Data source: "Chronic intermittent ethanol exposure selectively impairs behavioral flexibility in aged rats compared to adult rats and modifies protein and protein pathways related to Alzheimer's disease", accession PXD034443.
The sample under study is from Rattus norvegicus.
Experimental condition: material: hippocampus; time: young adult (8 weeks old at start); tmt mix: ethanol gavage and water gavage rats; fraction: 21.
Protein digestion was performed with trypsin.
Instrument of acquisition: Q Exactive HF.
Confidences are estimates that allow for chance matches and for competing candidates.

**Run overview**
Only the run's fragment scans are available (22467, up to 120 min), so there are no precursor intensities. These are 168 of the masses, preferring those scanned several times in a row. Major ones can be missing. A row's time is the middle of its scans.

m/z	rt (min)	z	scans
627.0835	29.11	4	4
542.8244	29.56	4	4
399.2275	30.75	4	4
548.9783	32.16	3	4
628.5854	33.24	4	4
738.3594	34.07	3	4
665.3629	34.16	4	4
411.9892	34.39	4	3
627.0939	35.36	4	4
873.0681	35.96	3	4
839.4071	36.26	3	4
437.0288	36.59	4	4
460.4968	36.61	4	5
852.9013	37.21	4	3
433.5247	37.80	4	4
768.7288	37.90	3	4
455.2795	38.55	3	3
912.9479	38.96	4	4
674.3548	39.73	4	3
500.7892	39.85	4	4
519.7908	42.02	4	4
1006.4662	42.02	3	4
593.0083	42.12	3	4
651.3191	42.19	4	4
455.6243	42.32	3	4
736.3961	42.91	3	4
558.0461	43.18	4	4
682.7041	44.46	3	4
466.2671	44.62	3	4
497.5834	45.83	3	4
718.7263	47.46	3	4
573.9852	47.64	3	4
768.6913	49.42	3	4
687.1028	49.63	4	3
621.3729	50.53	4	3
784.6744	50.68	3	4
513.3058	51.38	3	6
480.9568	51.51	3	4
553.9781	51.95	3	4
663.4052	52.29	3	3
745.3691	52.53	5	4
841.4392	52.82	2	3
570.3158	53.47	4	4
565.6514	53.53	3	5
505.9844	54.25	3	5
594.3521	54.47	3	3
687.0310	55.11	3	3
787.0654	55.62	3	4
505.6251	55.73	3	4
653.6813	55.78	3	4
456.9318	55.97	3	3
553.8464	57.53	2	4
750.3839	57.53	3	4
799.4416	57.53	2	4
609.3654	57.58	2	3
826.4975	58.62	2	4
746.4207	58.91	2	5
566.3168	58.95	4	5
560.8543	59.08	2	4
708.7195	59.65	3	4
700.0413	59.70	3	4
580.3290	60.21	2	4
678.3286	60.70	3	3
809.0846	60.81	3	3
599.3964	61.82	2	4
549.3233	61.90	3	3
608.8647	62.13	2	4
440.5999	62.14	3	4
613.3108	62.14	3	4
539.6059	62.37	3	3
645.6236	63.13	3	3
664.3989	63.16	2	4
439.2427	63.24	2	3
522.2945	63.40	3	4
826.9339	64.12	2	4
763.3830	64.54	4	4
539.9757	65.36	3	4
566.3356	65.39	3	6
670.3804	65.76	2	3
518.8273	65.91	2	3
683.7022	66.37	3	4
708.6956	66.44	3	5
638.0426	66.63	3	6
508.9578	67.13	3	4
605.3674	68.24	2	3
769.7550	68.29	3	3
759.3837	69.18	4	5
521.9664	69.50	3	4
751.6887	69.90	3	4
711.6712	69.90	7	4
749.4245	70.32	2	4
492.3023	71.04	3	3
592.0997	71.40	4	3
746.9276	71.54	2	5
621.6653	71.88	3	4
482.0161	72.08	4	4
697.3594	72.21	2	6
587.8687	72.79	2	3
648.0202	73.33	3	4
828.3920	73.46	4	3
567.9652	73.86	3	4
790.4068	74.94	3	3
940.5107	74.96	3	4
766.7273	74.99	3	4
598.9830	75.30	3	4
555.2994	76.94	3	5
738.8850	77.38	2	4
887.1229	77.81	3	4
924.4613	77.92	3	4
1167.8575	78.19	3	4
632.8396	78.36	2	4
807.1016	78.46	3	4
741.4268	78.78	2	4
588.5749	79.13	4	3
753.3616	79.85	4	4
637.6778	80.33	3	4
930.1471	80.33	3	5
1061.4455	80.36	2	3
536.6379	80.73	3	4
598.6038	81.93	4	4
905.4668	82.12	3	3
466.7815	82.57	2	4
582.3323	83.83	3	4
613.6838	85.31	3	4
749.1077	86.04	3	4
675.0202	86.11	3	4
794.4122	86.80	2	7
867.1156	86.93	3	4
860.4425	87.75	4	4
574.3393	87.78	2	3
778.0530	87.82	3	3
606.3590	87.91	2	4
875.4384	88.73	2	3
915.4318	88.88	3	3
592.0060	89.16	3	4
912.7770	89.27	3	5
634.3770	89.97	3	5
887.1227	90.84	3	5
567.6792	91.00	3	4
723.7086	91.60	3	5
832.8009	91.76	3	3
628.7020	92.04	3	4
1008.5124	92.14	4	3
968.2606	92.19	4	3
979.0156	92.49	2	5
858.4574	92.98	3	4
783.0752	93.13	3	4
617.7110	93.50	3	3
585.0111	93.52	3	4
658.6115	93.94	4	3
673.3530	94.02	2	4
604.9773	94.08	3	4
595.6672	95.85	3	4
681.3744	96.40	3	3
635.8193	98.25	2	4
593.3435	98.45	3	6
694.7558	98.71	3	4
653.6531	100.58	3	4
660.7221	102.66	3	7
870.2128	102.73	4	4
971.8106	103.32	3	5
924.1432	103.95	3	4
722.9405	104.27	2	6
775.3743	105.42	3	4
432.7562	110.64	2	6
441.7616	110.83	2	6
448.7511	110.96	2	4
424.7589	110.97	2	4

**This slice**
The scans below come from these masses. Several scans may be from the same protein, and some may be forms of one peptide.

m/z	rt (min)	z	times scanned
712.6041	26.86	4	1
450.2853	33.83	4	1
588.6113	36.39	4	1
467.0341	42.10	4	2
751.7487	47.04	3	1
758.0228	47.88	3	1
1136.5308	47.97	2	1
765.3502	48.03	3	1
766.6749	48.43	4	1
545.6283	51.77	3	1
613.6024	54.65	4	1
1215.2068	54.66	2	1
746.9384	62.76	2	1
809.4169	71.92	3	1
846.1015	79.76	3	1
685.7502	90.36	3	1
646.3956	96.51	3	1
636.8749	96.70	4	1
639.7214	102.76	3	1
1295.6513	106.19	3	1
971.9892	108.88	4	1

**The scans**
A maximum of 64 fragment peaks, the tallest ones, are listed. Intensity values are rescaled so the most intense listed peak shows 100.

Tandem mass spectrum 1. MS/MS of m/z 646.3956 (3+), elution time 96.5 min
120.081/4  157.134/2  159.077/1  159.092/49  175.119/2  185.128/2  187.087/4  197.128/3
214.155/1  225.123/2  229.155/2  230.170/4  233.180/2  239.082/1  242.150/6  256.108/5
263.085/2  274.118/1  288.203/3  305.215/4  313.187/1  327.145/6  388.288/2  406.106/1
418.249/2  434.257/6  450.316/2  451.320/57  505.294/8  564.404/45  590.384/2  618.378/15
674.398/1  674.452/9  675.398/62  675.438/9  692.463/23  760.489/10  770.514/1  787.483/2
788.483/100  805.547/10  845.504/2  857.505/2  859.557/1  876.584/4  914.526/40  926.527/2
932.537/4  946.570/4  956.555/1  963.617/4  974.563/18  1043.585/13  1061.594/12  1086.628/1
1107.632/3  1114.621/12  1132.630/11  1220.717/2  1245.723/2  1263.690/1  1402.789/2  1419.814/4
ID: [TMTpro]-EALGLWSALQLK[TMTpro] (firm)
Protein: protein-ribulosamine 3-kinase (Fn3krp, F7F739)
Matched peaks: int(AL-CO) at 157.134, int(SA) at 159.077, imm(W) at 159.092, int(AL) at 185.128, int(LQ-CO) at 214.155, int(LQ) at 242.150, int(WS-H2O) at 256.108, int(WS) at 274.118, tag ion at 305.215, int(ALQ) at 313.187, b1 at 434.257, y1 at 451.320, b2 at 505.294, y2 at 564.404, a3 at 590.384, b3 at 618.378, y3-H2O at 674.452, b4 at 675.398, y3-NH3 at 675.438, y3 at 692.463, a5 at 760.489, b5 at 788.483, y4 at 805.547, y5-NH3 at 859.557, y5 at 876.584, a6 at 946.570, b6-H2O at 956.555, y6 at 963.617, b6 at 974.563, b7-H2O at 1043.585, b7 at 1061.594, b8-H2O at 1114.621, b8 at 1132.630, b9 at 1245.723

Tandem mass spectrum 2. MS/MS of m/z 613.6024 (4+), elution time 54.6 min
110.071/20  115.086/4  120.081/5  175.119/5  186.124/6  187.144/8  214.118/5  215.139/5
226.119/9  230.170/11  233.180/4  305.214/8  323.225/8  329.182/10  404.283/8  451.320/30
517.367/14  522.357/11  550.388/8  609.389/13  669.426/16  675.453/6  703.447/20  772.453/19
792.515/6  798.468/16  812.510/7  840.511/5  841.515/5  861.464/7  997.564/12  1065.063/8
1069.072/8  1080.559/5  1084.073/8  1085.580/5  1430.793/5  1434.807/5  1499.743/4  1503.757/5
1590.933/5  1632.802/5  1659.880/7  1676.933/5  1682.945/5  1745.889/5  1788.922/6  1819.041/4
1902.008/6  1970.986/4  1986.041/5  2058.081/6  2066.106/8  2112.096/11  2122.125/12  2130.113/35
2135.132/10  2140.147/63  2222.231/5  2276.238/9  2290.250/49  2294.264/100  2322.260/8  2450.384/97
ID: [TMTpro]-AQELDK[TMTpro]TQDELVK[TMTpro], carrying a sodium ion in place of a proton (+21.982 Da) at an undetermined site (tentative)
Protein: Erythrocyte membrane protein band 4.1-like 3 (Epb41l3, A6KF70), if the peptide is right
Matched peaks: tag ion at 305.214, y1 at 451.320, y2 at 550.388, y4 at 792.515, b5 at 861.464, y8 at 1590.933, b9 at 1659.880, b10 at 1788.922, y10 at 1819.041, b11 at 1902.008

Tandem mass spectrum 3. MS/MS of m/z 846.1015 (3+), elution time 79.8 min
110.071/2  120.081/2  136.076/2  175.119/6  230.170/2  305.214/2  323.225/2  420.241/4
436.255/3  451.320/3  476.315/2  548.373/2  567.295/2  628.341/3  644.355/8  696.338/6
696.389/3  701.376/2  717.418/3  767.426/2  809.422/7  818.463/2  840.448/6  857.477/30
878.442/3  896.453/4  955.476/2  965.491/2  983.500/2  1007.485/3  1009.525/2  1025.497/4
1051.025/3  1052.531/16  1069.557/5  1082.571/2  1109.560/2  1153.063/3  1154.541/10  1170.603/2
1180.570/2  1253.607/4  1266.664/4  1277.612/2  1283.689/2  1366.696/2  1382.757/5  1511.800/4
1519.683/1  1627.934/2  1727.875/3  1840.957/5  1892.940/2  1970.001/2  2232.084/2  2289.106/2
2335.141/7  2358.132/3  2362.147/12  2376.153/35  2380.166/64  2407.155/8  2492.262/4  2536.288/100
ID: [TMTpro]-MMELSEEVLTPDGRPIQMR (firm)
Protein: Guanylate cyclase soluble subunit alpha-2 (Gucy1a2, Q9WVI4)
Matched peaks: y1 at 175.119, tag ion at 305.214, b1 at 436.255, b2 at 567.295, y5 at 644.355, b3 at 696.338, b4 at 809.422, y7-NH3 at 840.448, y7 at 857.477, b5-H2O at 878.442, b5 at 896.453, y8-NH3 at 955.476, b6-H2O at 1007.485, b6 at 1025.497, y18++ at 1051.025, y9-NH3 at 1052.531, y9 at 1069.557, b7 at 1154.541, y10 at 1170.603, b8 at 1253.607, y11-NH3 at 1266.664, y11 at 1283.689, b9 at 1366.696, y12 at 1382.757, y13 at 1511.800, y15 at 1727.875, y16 at 1840.957, b14 at 1892.940, y17 at 1970.001, precursor at 2536.288

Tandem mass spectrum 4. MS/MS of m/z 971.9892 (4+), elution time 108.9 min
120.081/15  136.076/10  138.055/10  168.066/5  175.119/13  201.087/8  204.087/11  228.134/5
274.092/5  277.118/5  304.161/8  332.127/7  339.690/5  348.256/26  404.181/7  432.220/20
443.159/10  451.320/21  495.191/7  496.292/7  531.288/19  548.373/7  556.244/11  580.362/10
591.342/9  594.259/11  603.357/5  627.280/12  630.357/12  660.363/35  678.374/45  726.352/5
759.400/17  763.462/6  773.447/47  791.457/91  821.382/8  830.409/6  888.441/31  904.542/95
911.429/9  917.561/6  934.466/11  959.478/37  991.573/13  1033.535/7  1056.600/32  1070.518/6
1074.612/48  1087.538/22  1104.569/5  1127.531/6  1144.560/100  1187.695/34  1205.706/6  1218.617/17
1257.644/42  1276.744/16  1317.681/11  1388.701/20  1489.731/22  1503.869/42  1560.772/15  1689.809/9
ID: [TMTpro]-ASGASILSTLANLEGEETFEATMLGQAEEVVQER (firm)
Protein: T-complex protein 1 subunit alpha (Tcp1, P28480)
Matched peaks: imm(F) at 120.081, y1 at 175.119, int(EA) at 201.087, int(NL) at 228.134, int(FE) at 277.118, y2 at 304.161, a1 at 348.256, y3 at 432.220, y4 at 531.288, b4 at 591.342, y5 at 630.357, b5-H2O at 660.363, b5 at 678.374, y6 at 759.400, a6 at 763.462, b6-H2O at 773.447, b6 at 791.457, y7 at 888.441, b7 at 904.542, y8 at 959.478, b8 at 991.573, y9-NH3 at 1070.518, b9-H2O at 1074.612, y9 at 1087.538, y10-NH3 at 1127.531, y10 at 1144.560, b10-H2O at 1187.695, b10 at 1205.706, y11 at 1257.644, b11 at 1276.744, y13 at 1489.731, b13 at 1503.869, y14 at 1560.772, y15 at 1689.809

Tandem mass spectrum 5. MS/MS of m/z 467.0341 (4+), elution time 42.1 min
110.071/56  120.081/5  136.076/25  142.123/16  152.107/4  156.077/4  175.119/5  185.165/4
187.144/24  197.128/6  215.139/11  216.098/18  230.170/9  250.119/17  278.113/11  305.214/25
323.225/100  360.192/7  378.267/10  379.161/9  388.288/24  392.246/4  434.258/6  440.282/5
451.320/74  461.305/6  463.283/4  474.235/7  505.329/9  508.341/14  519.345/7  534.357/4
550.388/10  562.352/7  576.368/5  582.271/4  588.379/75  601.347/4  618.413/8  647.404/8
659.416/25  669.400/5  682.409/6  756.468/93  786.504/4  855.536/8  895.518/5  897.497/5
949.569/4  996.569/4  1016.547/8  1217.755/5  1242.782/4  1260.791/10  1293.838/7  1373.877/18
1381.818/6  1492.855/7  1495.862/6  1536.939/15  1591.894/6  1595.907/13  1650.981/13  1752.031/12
ID: [TMTpro]-ITNYLTVPAHK[TMTpro] (firm)
Protein: Sodium/hydrogen exchanger 1 (Slc9a1, P26431)
Matched peaks: imm(H) at 110.071, imm(Y) at 136.076, tag ion at 305.214, int(TNY) at 379.161, y1 at 451.320, b2 at 519.345, y2 at 588.379, y3 at 659.416, y4 at 756.468, y5 at 855.536

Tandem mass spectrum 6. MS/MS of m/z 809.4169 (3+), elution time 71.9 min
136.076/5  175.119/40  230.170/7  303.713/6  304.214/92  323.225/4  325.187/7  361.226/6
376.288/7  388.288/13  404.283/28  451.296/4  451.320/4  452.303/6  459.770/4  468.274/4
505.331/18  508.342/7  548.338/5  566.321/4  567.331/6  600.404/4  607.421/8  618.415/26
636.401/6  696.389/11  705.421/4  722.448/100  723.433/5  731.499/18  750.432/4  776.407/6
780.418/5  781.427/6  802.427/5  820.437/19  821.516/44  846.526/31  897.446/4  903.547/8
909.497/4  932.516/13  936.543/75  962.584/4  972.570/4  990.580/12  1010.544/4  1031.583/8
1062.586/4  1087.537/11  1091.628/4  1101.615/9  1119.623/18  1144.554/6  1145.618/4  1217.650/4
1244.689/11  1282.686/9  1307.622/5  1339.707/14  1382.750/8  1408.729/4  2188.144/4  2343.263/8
ID: [TMTpro]-VTLLDGSEYGC[Trioxidation]DVDK[TMTpro]R (good)
Protein: Erythrocyte membrane protein band 4.1-like 3 (Epb41l3, A6KF70)
Matched peaks: imm(Y) at 136.076, y1 at 175.119, y2++ at 304.214, a1 at 376.288, b1 at 404.283, y5-H2O++ at 459.770, b2 at 505.331, int(DK[TMTpro]) at 548.338, b3-H2O at 600.404, y2 at 607.421, b3 at 618.415, y3-NH3 at 705.421, y3 at 722.448, b4 at 731.499, y4 at 821.516, b5 at 846.526, b6 at 903.547, y5 at 936.543, a7 at 962.584, b7-H2O at 972.570, b7 at 990.580, y6 at 1087.537, a8 at 1091.628, b8-H2O at 1101.615, b8 at 1119.623, y7 at 1144.554, b9 at 1282.686, y8 at 1307.622, b10 at 1339.707

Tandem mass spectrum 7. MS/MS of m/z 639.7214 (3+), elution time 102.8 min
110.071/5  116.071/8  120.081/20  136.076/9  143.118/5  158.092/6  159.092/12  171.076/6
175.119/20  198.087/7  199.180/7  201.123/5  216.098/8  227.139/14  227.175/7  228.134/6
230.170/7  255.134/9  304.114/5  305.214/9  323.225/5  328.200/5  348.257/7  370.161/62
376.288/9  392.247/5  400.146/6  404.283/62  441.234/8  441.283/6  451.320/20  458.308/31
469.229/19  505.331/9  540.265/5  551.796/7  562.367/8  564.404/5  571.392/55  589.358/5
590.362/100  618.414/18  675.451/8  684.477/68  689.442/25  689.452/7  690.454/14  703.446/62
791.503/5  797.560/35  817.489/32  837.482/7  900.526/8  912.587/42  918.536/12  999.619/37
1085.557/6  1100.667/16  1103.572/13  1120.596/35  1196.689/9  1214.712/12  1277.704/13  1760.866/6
ID: [TMTpro]-VWINTSDIILIGLR (firm)
Protein: Eukaryotic translation initiation factor 1A (Eif1a, Q6VV72)
Matched peaks: y1-NH3 at 158.092, imm(W) at 159.092, y1 at 175.119, int(NT-H2O) at 198.087, int(II-CO) at 199.180, int(NT) at 216.098, int(II) at 227.175, int(IN) at 228.134, int(TSD) at 304.114, tag ion at 305.214, y3-NH3 at 328.200, a1 at 376.288, b1 at 404.283, y4-NH3 at 441.283, y4 at 458.308, a2 at 562.367, y5 at 571.392, b2 at 590.362, a3 at 675.451, y6 at 684.477, b3 at 703.446, y7 at 797.560, b4 at 817.489, b5-H2O at 900.526, y8 at 912.587, b5 at 918.536, y9 at 999.619, y10 at 1100.667, b7-NH3 at 1103.572, b7 at 1120.596, y11-H2O at 1196.689, y11 at 1214.712

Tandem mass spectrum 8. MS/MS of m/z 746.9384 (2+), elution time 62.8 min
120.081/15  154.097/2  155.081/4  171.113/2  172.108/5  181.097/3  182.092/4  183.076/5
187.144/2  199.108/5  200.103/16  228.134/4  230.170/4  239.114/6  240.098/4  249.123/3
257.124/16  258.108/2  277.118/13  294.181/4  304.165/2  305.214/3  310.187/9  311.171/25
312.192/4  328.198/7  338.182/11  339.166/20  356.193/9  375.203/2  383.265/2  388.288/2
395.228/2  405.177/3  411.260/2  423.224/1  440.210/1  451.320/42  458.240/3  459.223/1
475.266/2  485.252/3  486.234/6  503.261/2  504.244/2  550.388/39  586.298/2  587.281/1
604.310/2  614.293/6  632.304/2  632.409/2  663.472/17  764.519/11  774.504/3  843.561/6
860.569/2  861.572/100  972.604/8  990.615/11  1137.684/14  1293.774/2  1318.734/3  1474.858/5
ID: QAGVFEPTIVK[TMTpro] (firm)
Protein: T-complex protein 1 subunit alpha (Tcp1, P28480)
Matched peaks: imm(F) at 120.081, int(PT-CO) at 171.113, a2 at 172.108, int(PT-H2O) at 181.097, b2-H2O at 182.092, b2-NH3 at 183.076, int(PT) at 199.108, b2 at 200.103, int(AGV) at 228.134, b3-H2O at 239.114, b3-NH3 at 240.098, int(FE-CO) at 249.123, b3 at 257.124, int(FE) at 277.118, int(PTI-H2O) at 294.181, int(GVF) at 304.165, tag ion at 305.214, int(PTI) at 312.192, a4 at 328.198, b4-H2O at 338.182, b4-NH3 at 339.166, b4 at 356.193, int(AGVF) at 375.203, int(PTIV) at 411.260, y1 at 451.320, a5 at 475.266, b5-H2O at 485.252, b5-NH3 at 486.234, b5 at 503.261, y2 at 550.388, a6 at 604.310, b6-H2O at 614.293, b6 at 632.304, y3 at 663.472, y4 at 764.519, y5-H2O at 843.561, y5 at 861.572, y6-H2O at 972.604, y6 at 990.615, y7 at 1137.684, y9 at 1293.774

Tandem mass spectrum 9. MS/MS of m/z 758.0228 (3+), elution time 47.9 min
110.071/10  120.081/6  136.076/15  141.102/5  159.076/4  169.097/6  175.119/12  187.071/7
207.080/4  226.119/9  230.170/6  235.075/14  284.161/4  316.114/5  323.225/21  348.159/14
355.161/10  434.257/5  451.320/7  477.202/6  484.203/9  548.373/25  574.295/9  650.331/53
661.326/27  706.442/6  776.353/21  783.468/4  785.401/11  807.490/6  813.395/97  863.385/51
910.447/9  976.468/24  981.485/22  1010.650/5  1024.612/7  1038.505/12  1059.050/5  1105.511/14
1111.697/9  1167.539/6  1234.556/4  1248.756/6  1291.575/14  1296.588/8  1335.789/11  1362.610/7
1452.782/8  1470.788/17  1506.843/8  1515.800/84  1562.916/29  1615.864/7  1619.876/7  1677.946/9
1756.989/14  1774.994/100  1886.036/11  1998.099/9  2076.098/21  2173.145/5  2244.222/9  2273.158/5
ID: [TMTpro]-ETDYPAGEELSDSGQVDR (firm)
Protein: C-Jun-amino-terminal kinase-interacting protein 4 (Spag9, A0A0G2K6E8)
Matched peaks: imm(Y) at 136.076, int(PA-CO) at 141.102, int(GE-CO) at 159.076, int(PA) at 169.097, y1 at 175.119, int(GE) at 187.071, int(PAG) at 226.119, int(GEE) at 316.114, int(PAGE) at 355.161, b1 at 434.257, int(TDYP) at 477.202, int(PAGEE) at 484.203, y5 at 574.295, b3 at 650.331, y6 at 661.326, y7 at 776.353, a4 at 785.401, b4 at 813.395, y8 at 863.385, b5 at 910.447, y9 at 976.468, b6 at 981.485, b7 at 1038.505, y10 at 1105.511, b8 at 1167.539, y11 at 1234.556, y12 at 1291.575, b9 at 1296.588, y13 at 1362.610

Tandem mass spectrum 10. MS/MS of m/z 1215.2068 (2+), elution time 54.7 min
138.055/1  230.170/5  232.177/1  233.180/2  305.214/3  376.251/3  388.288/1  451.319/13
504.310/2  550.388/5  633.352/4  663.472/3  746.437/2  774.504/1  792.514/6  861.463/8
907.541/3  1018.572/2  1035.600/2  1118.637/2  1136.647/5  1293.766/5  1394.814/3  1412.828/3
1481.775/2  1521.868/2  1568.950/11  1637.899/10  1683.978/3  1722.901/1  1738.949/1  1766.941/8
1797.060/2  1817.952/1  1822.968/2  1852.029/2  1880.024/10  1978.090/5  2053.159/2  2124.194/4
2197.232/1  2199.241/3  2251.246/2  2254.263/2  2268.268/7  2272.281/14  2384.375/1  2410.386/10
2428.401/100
ID: [TMTpro]-AQELDK[TMTpro]TQDELVK[TMTpro] (firm)
Protein: Erythrocyte membrane protein band 4.1-like 3 (Epb41l3, A6KF70)
Matched peaks: tag ion at 305.214, b1 at 376.251, y1 at 451.319, b2 at 504.310, y2 at 550.388, b3 at 633.352, y3 at 663.472, b4 at 746.437, y4-H2O at 774.504, y4 at 792.514, b5 at 861.463, y5 at 907.541, y6-NH3 at 1018.572, y6 at 1035.600, y7-H2O at 1118.637, y7 at 1136.647, b6 at 1293.766, b7 at 1394.814, y8 at 1568.950, b9 at 1637.899, y9 at 1683.978, a10 at 1738.949, b10 at 1766.941, y10 at 1797.060, a11 at 1852.029, b11 at 1880.024

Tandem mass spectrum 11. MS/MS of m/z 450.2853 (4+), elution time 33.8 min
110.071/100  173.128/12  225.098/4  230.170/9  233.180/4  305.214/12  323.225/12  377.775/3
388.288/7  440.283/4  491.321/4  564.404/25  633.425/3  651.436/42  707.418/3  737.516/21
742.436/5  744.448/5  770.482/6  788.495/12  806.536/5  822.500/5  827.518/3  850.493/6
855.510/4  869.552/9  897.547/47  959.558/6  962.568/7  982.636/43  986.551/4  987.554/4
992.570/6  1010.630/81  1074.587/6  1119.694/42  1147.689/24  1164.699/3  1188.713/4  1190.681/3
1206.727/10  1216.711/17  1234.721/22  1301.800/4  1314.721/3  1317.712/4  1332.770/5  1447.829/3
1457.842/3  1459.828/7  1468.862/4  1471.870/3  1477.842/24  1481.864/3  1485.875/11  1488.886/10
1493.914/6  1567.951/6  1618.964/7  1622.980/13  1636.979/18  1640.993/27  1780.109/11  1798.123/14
ID: [TMTpro]-K[TMTpro]C[Carbamidomethyl]LHSIK[TMTpro] (firm)
Protein: C-Jun-amino-terminal kinase-interacting protein 4 (Spag9, A0A0G2K6E8)
Matched peaks: imm(H) at 110.071, int(HS) at 225.098, tag ion at 305.214, y2 at 564.404, y3-H2O at 633.425, y3 at 651.436, b1 at 737.516, y4-H2O at 770.482, y4 at 788.495, a2 at 869.552, b2 at 897.547, a3 at 982.636, b3 at 1010.630, a4 at 1119.694, b4 at 1147.689, a5 at 1206.727, b5-H2O at 1216.711, b5 at 1234.721, precursor at 1798.123

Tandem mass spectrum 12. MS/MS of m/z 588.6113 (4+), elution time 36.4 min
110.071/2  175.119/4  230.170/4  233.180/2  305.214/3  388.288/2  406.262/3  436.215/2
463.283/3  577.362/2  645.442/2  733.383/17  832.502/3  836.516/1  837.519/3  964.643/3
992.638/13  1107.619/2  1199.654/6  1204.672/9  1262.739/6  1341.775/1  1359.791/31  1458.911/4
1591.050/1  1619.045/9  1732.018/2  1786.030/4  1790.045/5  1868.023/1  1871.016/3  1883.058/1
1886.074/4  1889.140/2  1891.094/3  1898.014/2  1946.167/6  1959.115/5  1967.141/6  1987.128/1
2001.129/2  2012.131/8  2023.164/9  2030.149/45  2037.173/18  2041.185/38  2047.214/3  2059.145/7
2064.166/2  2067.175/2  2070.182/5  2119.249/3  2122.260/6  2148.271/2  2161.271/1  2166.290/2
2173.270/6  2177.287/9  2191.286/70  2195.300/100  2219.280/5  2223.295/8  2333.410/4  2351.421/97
ID: [TMTpro]-TGPK[TMTpro]PPK[TMTpro]PSLSSSR (firm)
Protein: Guanylate cyclase soluble subunit alpha-2 (Gucy1a2, Q9WVI4)
Matched peaks: y1 at 175.119, tag ion at 305.214, b1 at 406.262, y4 at 436.215, b2 at 463.283, y7 at 733.383, a4 at 964.643, b4 at 992.638, y9 at 1262.739, y10-H2O at 1341.775, y10 at 1359.791, a7 at 1591.050, b7 at 1619.045, y12 at 1889.140, y13 at 1946.167, precursor at 2351.421

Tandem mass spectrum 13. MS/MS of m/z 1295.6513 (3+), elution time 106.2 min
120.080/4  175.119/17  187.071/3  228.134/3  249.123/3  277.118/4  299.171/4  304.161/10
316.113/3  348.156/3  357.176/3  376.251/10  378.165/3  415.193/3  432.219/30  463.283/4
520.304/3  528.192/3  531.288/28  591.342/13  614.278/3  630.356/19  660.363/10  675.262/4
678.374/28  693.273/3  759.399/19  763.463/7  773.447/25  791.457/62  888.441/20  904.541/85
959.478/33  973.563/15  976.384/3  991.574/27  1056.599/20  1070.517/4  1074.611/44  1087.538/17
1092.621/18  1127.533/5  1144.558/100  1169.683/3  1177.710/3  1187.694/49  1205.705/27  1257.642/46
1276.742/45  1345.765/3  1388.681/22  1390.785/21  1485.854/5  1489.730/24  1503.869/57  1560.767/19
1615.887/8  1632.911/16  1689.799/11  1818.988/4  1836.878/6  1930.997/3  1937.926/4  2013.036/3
The same neutral mass as scan 4, at another charge, but 3 min earlier. Shared peaks include that scan's y7, y8, y9, y10, y11, y13, y14 and y15.
ID: [TMTpro]-ASGASILSTLANLEGEETFEATMLGQAEEVVQER (firm)
Protein: T-complex protein 1 subunit alpha (Tcp1, P28480)
Matched peaks: imm(F) at 120.080, y1 at 175.119, int(EG) at 187.071, int(NL) at 228.134, int(TF) at 249.123, int(FE) at 277.118, int(LAN) at 299.171, y2 at 304.161, int(EGE) at 316.113, int(FEA) at 348.156, int(NLE) at 357.176, b1 at 376.251, int(ETF) at 378.165, y3-NH3 at 415.193, y3 at 432.219, b2 at 463.283, b3 at 520.304, y4 at 531.288, b4 at 591.342, y5 at 630.356, b5-H2O at 660.363, b5 at 678.374, y6 at 759.399, a6 at 763.463, b6-H2O at 773.447, b6 at 791.457, y7 at 888.441, b7 at 904.541, y8 at 959.478, b8-H2O at 973.563, b8 at 991.574, y9-NH3 at 1070.517, b9-H2O at 1074.611, y9 at 1087.538, b9 at 1092.621, y10-NH3 at 1127.533, y10 at 1144.558, a10 at 1177.710, b10-H2O at 1187.694, b10 at 1205.705, y11 at 1257.642, b11 at 1276.742, y12 at 1388.681, b12 at 1390.785, b13-H2O at 1485.854, y13 at 1489.730, b13 at 1503.869, y14 at 1560.767, b14-NH3 at 1615.887, b14 at 1632.911, y15 at 1689.799, b16 at 1818.988, y16 at 1836.878, b17-NH3 at 1930.997, y17 at 1937.926

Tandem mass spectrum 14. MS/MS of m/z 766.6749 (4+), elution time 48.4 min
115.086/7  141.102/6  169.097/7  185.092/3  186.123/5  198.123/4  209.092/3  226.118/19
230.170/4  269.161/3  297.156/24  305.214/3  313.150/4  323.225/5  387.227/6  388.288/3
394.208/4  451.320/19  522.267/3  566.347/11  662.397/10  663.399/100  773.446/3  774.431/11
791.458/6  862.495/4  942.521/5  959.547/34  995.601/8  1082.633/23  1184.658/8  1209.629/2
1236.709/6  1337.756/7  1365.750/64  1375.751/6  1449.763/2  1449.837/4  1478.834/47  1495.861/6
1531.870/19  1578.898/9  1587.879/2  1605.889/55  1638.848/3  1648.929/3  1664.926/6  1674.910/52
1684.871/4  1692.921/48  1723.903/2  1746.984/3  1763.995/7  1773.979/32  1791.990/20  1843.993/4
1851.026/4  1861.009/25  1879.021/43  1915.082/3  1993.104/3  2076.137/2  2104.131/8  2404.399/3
ID: [TMTpro]-K[TMTpro]EESPGELQSVSPQPAQPDK[TMTpro] (firm)
Protein: GPRIN family member 3 (Gprin3, A0ABK0LZG4)
Matched peaks: int(PA-CO) at 141.102, int(PA) at 169.097, int(SP) at 185.092, int(PQ-CO) at 198.123, int(PQ) at 226.118, int(QPA) at 297.156, tag ion at 305.214, int(SPQ) at 313.150, y4-H2O++ at 387.227, int(PQPA) at 394.208, y1 at 451.320, int(PQPAQ) at 522.267, y2 at 566.347, y3 at 663.399, y4-H2O at 773.446, y4-NH3 at 774.431, y4 at 791.458, y5 at 862.495, y6-NH3 at 942.521, y6 at 959.547, b3 at 995.601, b4 at 1082.633, y8 at 1184.658, b6 at 1236.709, a7 at 1337.756, b7 at 1365.750, b8 at 1478.834

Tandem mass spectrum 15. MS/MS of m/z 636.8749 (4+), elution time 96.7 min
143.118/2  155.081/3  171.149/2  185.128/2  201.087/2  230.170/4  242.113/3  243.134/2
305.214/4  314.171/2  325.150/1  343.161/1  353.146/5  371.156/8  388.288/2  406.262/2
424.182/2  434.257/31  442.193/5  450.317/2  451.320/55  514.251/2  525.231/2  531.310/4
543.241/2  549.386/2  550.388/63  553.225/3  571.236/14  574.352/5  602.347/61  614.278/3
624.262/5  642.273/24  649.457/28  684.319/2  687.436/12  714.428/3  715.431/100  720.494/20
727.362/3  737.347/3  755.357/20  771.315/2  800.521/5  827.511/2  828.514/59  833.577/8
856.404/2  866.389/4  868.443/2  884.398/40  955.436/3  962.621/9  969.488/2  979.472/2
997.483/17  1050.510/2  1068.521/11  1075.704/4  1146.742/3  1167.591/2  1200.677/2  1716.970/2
ID: [TMTpro]-EPALLPGSEAEAIELAVVK[TMTpro] (firm)
Protein: NMDA receptor synaptonuclear signaling and neuronal migration factor (Nsmf, Q9EPI6)
Matched peaks: int(PG) at 155.081, int(AL) at 185.128, int(EA) at 201.087, int(PGS) at 242.113, int(IE) at 243.134, tag ion at 305.214, int(EAI) at 314.171, int(PGSE) at 371.156, a1 at 406.262, b1 at 434.257, int(PGSEA) at 442.193, y1 at 451.320, b2 at 531.310, y2 at 550.388, int(PGSEAE) at 571.236, a3 at 574.352, b3 at 602.347, y3 at 649.457, a4 at 687.436, b4 at 715.431, y4 at 720.494, a5 at 800.521, b5 at 828.514, y5 at 833.577, y6 at 962.621, y7 at 1075.704, y8 at 1146.742, y14 at 1716.970

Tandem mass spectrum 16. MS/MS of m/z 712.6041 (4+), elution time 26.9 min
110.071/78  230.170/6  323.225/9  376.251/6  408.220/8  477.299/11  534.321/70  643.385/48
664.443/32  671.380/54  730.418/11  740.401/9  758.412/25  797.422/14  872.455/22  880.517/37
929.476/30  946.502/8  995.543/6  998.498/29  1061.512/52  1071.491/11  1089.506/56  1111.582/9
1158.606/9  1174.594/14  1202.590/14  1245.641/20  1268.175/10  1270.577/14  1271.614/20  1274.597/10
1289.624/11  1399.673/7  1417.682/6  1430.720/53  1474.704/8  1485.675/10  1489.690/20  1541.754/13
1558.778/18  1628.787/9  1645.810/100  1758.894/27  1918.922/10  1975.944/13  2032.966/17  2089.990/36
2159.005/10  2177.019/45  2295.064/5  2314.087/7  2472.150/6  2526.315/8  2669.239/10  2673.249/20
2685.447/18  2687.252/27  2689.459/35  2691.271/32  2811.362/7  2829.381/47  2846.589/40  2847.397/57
ID: [TMTpro]-ATGHSGGGC[Carbamidomethyl]ISQGQSYDTDK[TMTpro]GR (firm)
Protein: protein-ribulosamine 3-kinase (Fn3krp, F7F739)
Matched peaks: imm(H) at 110.071, b1 at 376.251, b6++ at 408.220, b2 at 477.299, b3 at 534.321, a4 at 643.385, y3 at 664.443, b4 at 671.380, a5 at 730.418, b5-H2O at 740.401, b5 at 758.412, b6-H2O at 797.422, b7 at 872.455, y5 at 880.517, b8 at 929.476, y6 at 995.543, a9 at 1061.512, b9-H2O at 1071.491, b9 at 1089.506, y7 at 1158.606, a10 at 1174.594, b10 at 1202.590, y8 at 1245.641, b11-H2O at 1271.614, b11 at 1289.624, b12-H2O at 1399.673, b12 at 1417.682, y10 at 1430.720, b13 at 1474.704, y11-NH3 at 1541.754, y11 at 1558.778, y12-NH3 at 1628.787, y12 at 1645.810, y13 at 1758.894, y14 at 1918.922, y15 at 1975.944, y16 at 2032.966, y17 at 2089.990, y18-H2O at 2159.005, y18 at 2177.019, y19 at 2314.087, y21 at 2472.150, precursor at 2847.397

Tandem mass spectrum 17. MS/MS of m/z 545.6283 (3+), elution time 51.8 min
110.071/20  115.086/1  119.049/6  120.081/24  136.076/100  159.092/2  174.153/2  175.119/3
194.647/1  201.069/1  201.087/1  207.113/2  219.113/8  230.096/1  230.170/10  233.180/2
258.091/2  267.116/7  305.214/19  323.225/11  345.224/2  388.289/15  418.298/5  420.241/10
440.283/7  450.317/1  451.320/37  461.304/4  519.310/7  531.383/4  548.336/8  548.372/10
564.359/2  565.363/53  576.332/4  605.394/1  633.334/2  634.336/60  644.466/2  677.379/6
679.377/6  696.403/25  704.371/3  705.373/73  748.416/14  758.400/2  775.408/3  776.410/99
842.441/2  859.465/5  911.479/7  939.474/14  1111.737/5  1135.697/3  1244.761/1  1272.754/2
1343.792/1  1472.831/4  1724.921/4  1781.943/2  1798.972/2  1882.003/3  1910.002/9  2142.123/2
ID: [TMTpro]-DVDAAYMNK[TMTpro] (firm)
Protein: Keratin, type II cytoskeletal 6B (KRT6B, P04259, Homo sapiens) (or a close relative), a common contaminant
Matched peaks: imm(Y) at 136.076, tag ion at 305.214, b1 at 420.241, y1 at 451.320, b2 at 519.310, y2-NH3 at 548.336, y2 at 565.363, b3 at 634.336, a4 at 677.379, y3-NH3 at 679.377, y3 at 696.403, b4 at 705.373, a5 at 748.416, b5-H2O at 758.400, b5 at 776.410, y4-NH3 at 842.441, y4 at 859.465, a6 at 911.479, b6 at 939.474

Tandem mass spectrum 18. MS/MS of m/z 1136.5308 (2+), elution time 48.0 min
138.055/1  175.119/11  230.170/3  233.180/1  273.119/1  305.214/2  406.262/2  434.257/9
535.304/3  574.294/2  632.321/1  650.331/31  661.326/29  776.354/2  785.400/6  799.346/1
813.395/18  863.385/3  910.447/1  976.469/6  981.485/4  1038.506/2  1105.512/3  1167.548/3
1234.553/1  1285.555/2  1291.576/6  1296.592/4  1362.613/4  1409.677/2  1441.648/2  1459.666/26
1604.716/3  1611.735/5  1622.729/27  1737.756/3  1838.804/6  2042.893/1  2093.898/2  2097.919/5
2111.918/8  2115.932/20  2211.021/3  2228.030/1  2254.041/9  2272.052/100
Same neutral mass as scan 9, at another charge and at about the same time. Recurring here: that scan's y6, y7, y8, y9, y10, y11, y12 and y13.
ID: [TMTpro]-ETDYPAGEELSDSGQVDR (firm)
Protein: C-Jun-amino-terminal kinase-interacting protein 4 (Spag9, A0A0G2K6E8)
Matched peaks: y1 at 175.119, y2-NH3 at 273.119, tag ion at 305.214, a1 at 406.262, b1 at 434.257, b2 at 535.304, y5 at 574.294, b3-H2O at 632.321, b3 at 650.331, y6 at 661.326, y7 at 776.354, a4 at 785.400, b4 at 813.395, y8 at 863.385, b5 at 910.447, y9 at 976.469, b6 at 981.485, b7 at 1038.506, y10 at 1105.512, b8 at 1167.548, y11 at 1234.553, y12 at 1291.576, b9 at 1296.592, y13 at 1362.613, b10 at 1409.677, y14-H2O at 1441.648, y14 at 1459.666, y15-H2O at 1604.716, b12 at 1611.735, y15 at 1622.729, y16 at 1737.756, y17 at 1838.804, precursor at 2272.052

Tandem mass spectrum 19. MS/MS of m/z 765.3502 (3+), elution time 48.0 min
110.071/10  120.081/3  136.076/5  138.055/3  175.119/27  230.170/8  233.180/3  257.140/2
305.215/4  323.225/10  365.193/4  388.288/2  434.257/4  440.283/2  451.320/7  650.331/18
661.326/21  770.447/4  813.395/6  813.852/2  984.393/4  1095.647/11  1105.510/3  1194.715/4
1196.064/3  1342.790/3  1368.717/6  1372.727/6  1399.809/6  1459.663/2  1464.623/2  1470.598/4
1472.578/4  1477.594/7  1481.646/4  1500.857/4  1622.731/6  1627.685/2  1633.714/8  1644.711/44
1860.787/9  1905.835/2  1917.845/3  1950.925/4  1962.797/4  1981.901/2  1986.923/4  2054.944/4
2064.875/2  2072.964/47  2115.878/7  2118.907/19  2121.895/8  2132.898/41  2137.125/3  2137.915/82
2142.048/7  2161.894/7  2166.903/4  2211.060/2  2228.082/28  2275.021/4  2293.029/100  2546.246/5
ID: [TMTpro]-ETDYPAGEELSDSGQVDR with a sodium ion in place of a proton (+21.982 Da) (unlocalised) (tentative)
Protein: C-Jun-amino-terminal kinase-interacting protein 4 (Spag9, A0A0G2K6E8), if the peptide is right
Matched peaks: imm(Y) at 136.076, y1 at 175.119, tag ion at 305.215, b1 at 434.257, b3 at 650.331, y6 at 661.326, b4 at 813.395, y15-H2O++ at 813.852, y10 at 1105.510, y14-NH3 at 1464.623, y14 at 1481.646, y15-NH3 at 1627.685, b12 at 1633.714, y15 at 1644.711, y17 at 1860.787, b15 at 1905.835

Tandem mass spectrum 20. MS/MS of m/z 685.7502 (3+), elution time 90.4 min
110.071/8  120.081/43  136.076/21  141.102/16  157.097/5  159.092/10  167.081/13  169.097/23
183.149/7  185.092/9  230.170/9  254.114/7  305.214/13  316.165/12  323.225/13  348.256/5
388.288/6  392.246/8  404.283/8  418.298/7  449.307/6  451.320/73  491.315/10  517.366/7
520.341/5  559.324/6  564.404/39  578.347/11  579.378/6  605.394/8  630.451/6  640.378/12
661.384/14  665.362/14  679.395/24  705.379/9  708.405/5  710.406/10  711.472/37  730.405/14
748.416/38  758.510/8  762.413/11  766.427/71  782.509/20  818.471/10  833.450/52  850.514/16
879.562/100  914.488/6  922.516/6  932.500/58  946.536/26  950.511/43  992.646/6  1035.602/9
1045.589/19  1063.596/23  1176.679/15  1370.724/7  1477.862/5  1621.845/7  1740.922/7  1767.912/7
ID: [TMTpro]-SVSTSPSILPAFLK[TMTpro] (firm)
Protein: GPRIN family member 3 (Gprin3, A0ABK0LZG4)
Matched peaks: imm(F) at 120.081, int(PA-CO) at 141.102, int(SP-CO) at 157.097, int(SP-H2O) at 167.081, int(PA) at 169.097, int(SP) at 185.092, tag ion at 305.214, int(PAF) at 316.165, b1 at 392.246, y1 at 451.320, b2 at 491.315, y2 at 564.404, b3 at 578.347, b4-H2O at 661.384, b4 at 679.395, y3 at 711.472, b5-H2O at 748.416, b5 at 766.427, y4 at 782.509, y5 at 879.562, a7 at 922.516, b7-H2O at 932.500, b7 at 950.511, y6 at 992.646, a8 at 1035.602, b8-H2O at 1045.589, b8 at 1063.596, b9 at 1176.679

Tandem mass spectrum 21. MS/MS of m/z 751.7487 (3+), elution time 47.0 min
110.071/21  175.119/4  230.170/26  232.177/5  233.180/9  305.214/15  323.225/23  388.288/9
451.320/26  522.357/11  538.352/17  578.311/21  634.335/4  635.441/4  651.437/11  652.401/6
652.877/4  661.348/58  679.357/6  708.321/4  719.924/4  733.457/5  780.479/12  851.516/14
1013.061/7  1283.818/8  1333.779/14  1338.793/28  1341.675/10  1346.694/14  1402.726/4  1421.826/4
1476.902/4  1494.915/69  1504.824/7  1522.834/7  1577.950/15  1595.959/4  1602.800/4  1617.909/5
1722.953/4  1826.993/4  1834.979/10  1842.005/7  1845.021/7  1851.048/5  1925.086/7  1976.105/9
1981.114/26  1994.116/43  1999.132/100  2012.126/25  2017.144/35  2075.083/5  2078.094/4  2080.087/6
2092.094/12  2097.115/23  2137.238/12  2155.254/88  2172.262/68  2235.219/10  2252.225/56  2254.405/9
ID: [TMTpro]-GTDT[Phospho]PNK[TMTpro]AEISK[TMTpro] (good)
Protein: C-Jun-amino-terminal kinase-interacting protein 4 (Spag9, A0A0G2K6E8)
Matched peaks: tag ion at 305.214, y1 at 451.320, y2 at 538.352, b3 at 578.311, y3 at 651.437, b7-H3PO4++ at 652.877, b4-H3PO4 at 661.348, y4 at 780.479, y5 at 851.516, y6 at 1283.818, b7 at 1402.726, y8-H2O at 1476.902, y8 at 1494.915, b9-H3PO4 at 1504.824, y9-H3PO4 at 1577.950, b9 at 1602.800, b10-H3PO4 at 1617.909

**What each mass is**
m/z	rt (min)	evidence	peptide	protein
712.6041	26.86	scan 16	[TMTpro]-ATGHSGGGC[Carbamidomethyl]ISQGQSYDTDK[TMTpro]GR	Fn3krp
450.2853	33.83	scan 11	[TMTpro]-K[TMTpro]C[Carbamidomethyl]LHSIK[TMTpro]	Spag9
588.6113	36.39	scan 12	[TMTpro]-TGPK[TMTpro]PPK[TMTpro]PSLSSSR	Gucy1a2
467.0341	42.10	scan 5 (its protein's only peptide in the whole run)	[TMTpro]-ITNYLTVPAHK[TMTpro]	Slc9a1 (rests on one peptide)
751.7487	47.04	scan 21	[TMTpro]-GTDT[Phospho]PNK[TMTpro]AEISK[TMTpro]	Spag9
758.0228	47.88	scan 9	[TMTpro]-ETDYPAGEELSDSGQVDR	Spag9
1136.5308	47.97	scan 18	[TMTpro]-ETDYPAGEELSDSGQVDR	Spag9
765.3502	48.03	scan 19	[TMTpro]-ETDYPAGEELSDSGQVDR plus a sodium ion in place of a proton (+21.982 Da), site not determined (only a guess)	Spag9, if the peptide is right
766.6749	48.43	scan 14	[TMTpro]-K[TMTpro]EESPGELQSVSPQPAQPDK[TMTpro]	Gprin3
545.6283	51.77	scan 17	[TMTpro]-DVDAAYMNK[TMTpro]	KRT6B of Homo sapiens (or a close relative), a contaminant
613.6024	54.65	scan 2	[TMTpro]-AQELDK[TMTpro]TQDELVK[TMTpro] plus a sodium ion in place of a proton (+21.982 Da), site not determined (only a guess)	Epb41l3, if the peptide is right
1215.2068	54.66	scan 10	[TMTpro]-AQELDK[TMTpro]TQDELVK[TMTpro]	Epb41l3
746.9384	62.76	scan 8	QAGVFEPTIVK[TMTpro]	Tcp1
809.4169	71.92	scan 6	[TMTpro]-VTLLDGSEYGC[Trioxidation]DVDK[TMTpro]R	Epb41l3
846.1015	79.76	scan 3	[TMTpro]-MMELSEEVLTPDGRPIQMR	Gucy1a2
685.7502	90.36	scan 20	[TMTpro]-SVSTSPSILPAFLK[TMTpro]	Gprin3
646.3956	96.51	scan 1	[TMTpro]-EALGLWSALQLK[TMTpro]	Fn3krp
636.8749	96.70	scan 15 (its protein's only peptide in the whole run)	[TMTpro]-EPALLPGSEAEAIELAVVK[TMTpro]	Nsmf (rests on one peptide)
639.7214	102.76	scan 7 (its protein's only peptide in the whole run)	[TMTpro]-VWINTSDIILIGLR	Eif1a (rests on one peptide)
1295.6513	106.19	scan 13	[TMTpro]-ASGASILSTLANLEGEETFEATMLGQAEEVVQER	Tcp1
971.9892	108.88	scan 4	[TMTpro]-ASGASILSTLANLEGEETFEATMLGQAEEVVQER	Tcp1

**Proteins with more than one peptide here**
- Scans 1 and 16: 2 peptides of protein-ribulosamine 3-kinase (Fn3krp, F7F739). These scans cover residues 542-563 and 714-725 of its 835 residues.
- Scans 3 and 12: 2 peptides of Guanylate cyclase soluble subunit alpha-2 (Gucy1a2, Q9WVI4). These scans cover residues 594-612 and 699-712 of its 730 residues.
- Scans 4, 8 and 13: 2 peptides of T-complex protein 1 subunit alpha (Tcp1, P28480). These scans cover residues 322-355 and 500-510 of its 556 residues.
- Scans 6 and 10: 2 peptides of Erythrocyte membrane protein band 4.1-like 3 (Epb41l3, A6KF70). These scans cover residues 117-132 and 734-746 of its 1105 residues. Scan 2 may belong here too.
- Scans 9, 11, 18 and 21: 3 peptides of C-Jun-amino-terminal kinase-interacting protein 4 (Spag9, A0A0G2K6E8). These scans cover residues 304-315, 807-824 and 996-1002 of its 1352 residues. Scan 19 may belong here too.
- Scans 14 and 20: 2 peptides of GPRIN family member 3 (Gprin3, A0ABK0LZG4). These scans cover residues 71-90 and 377-390 of its 812 residues.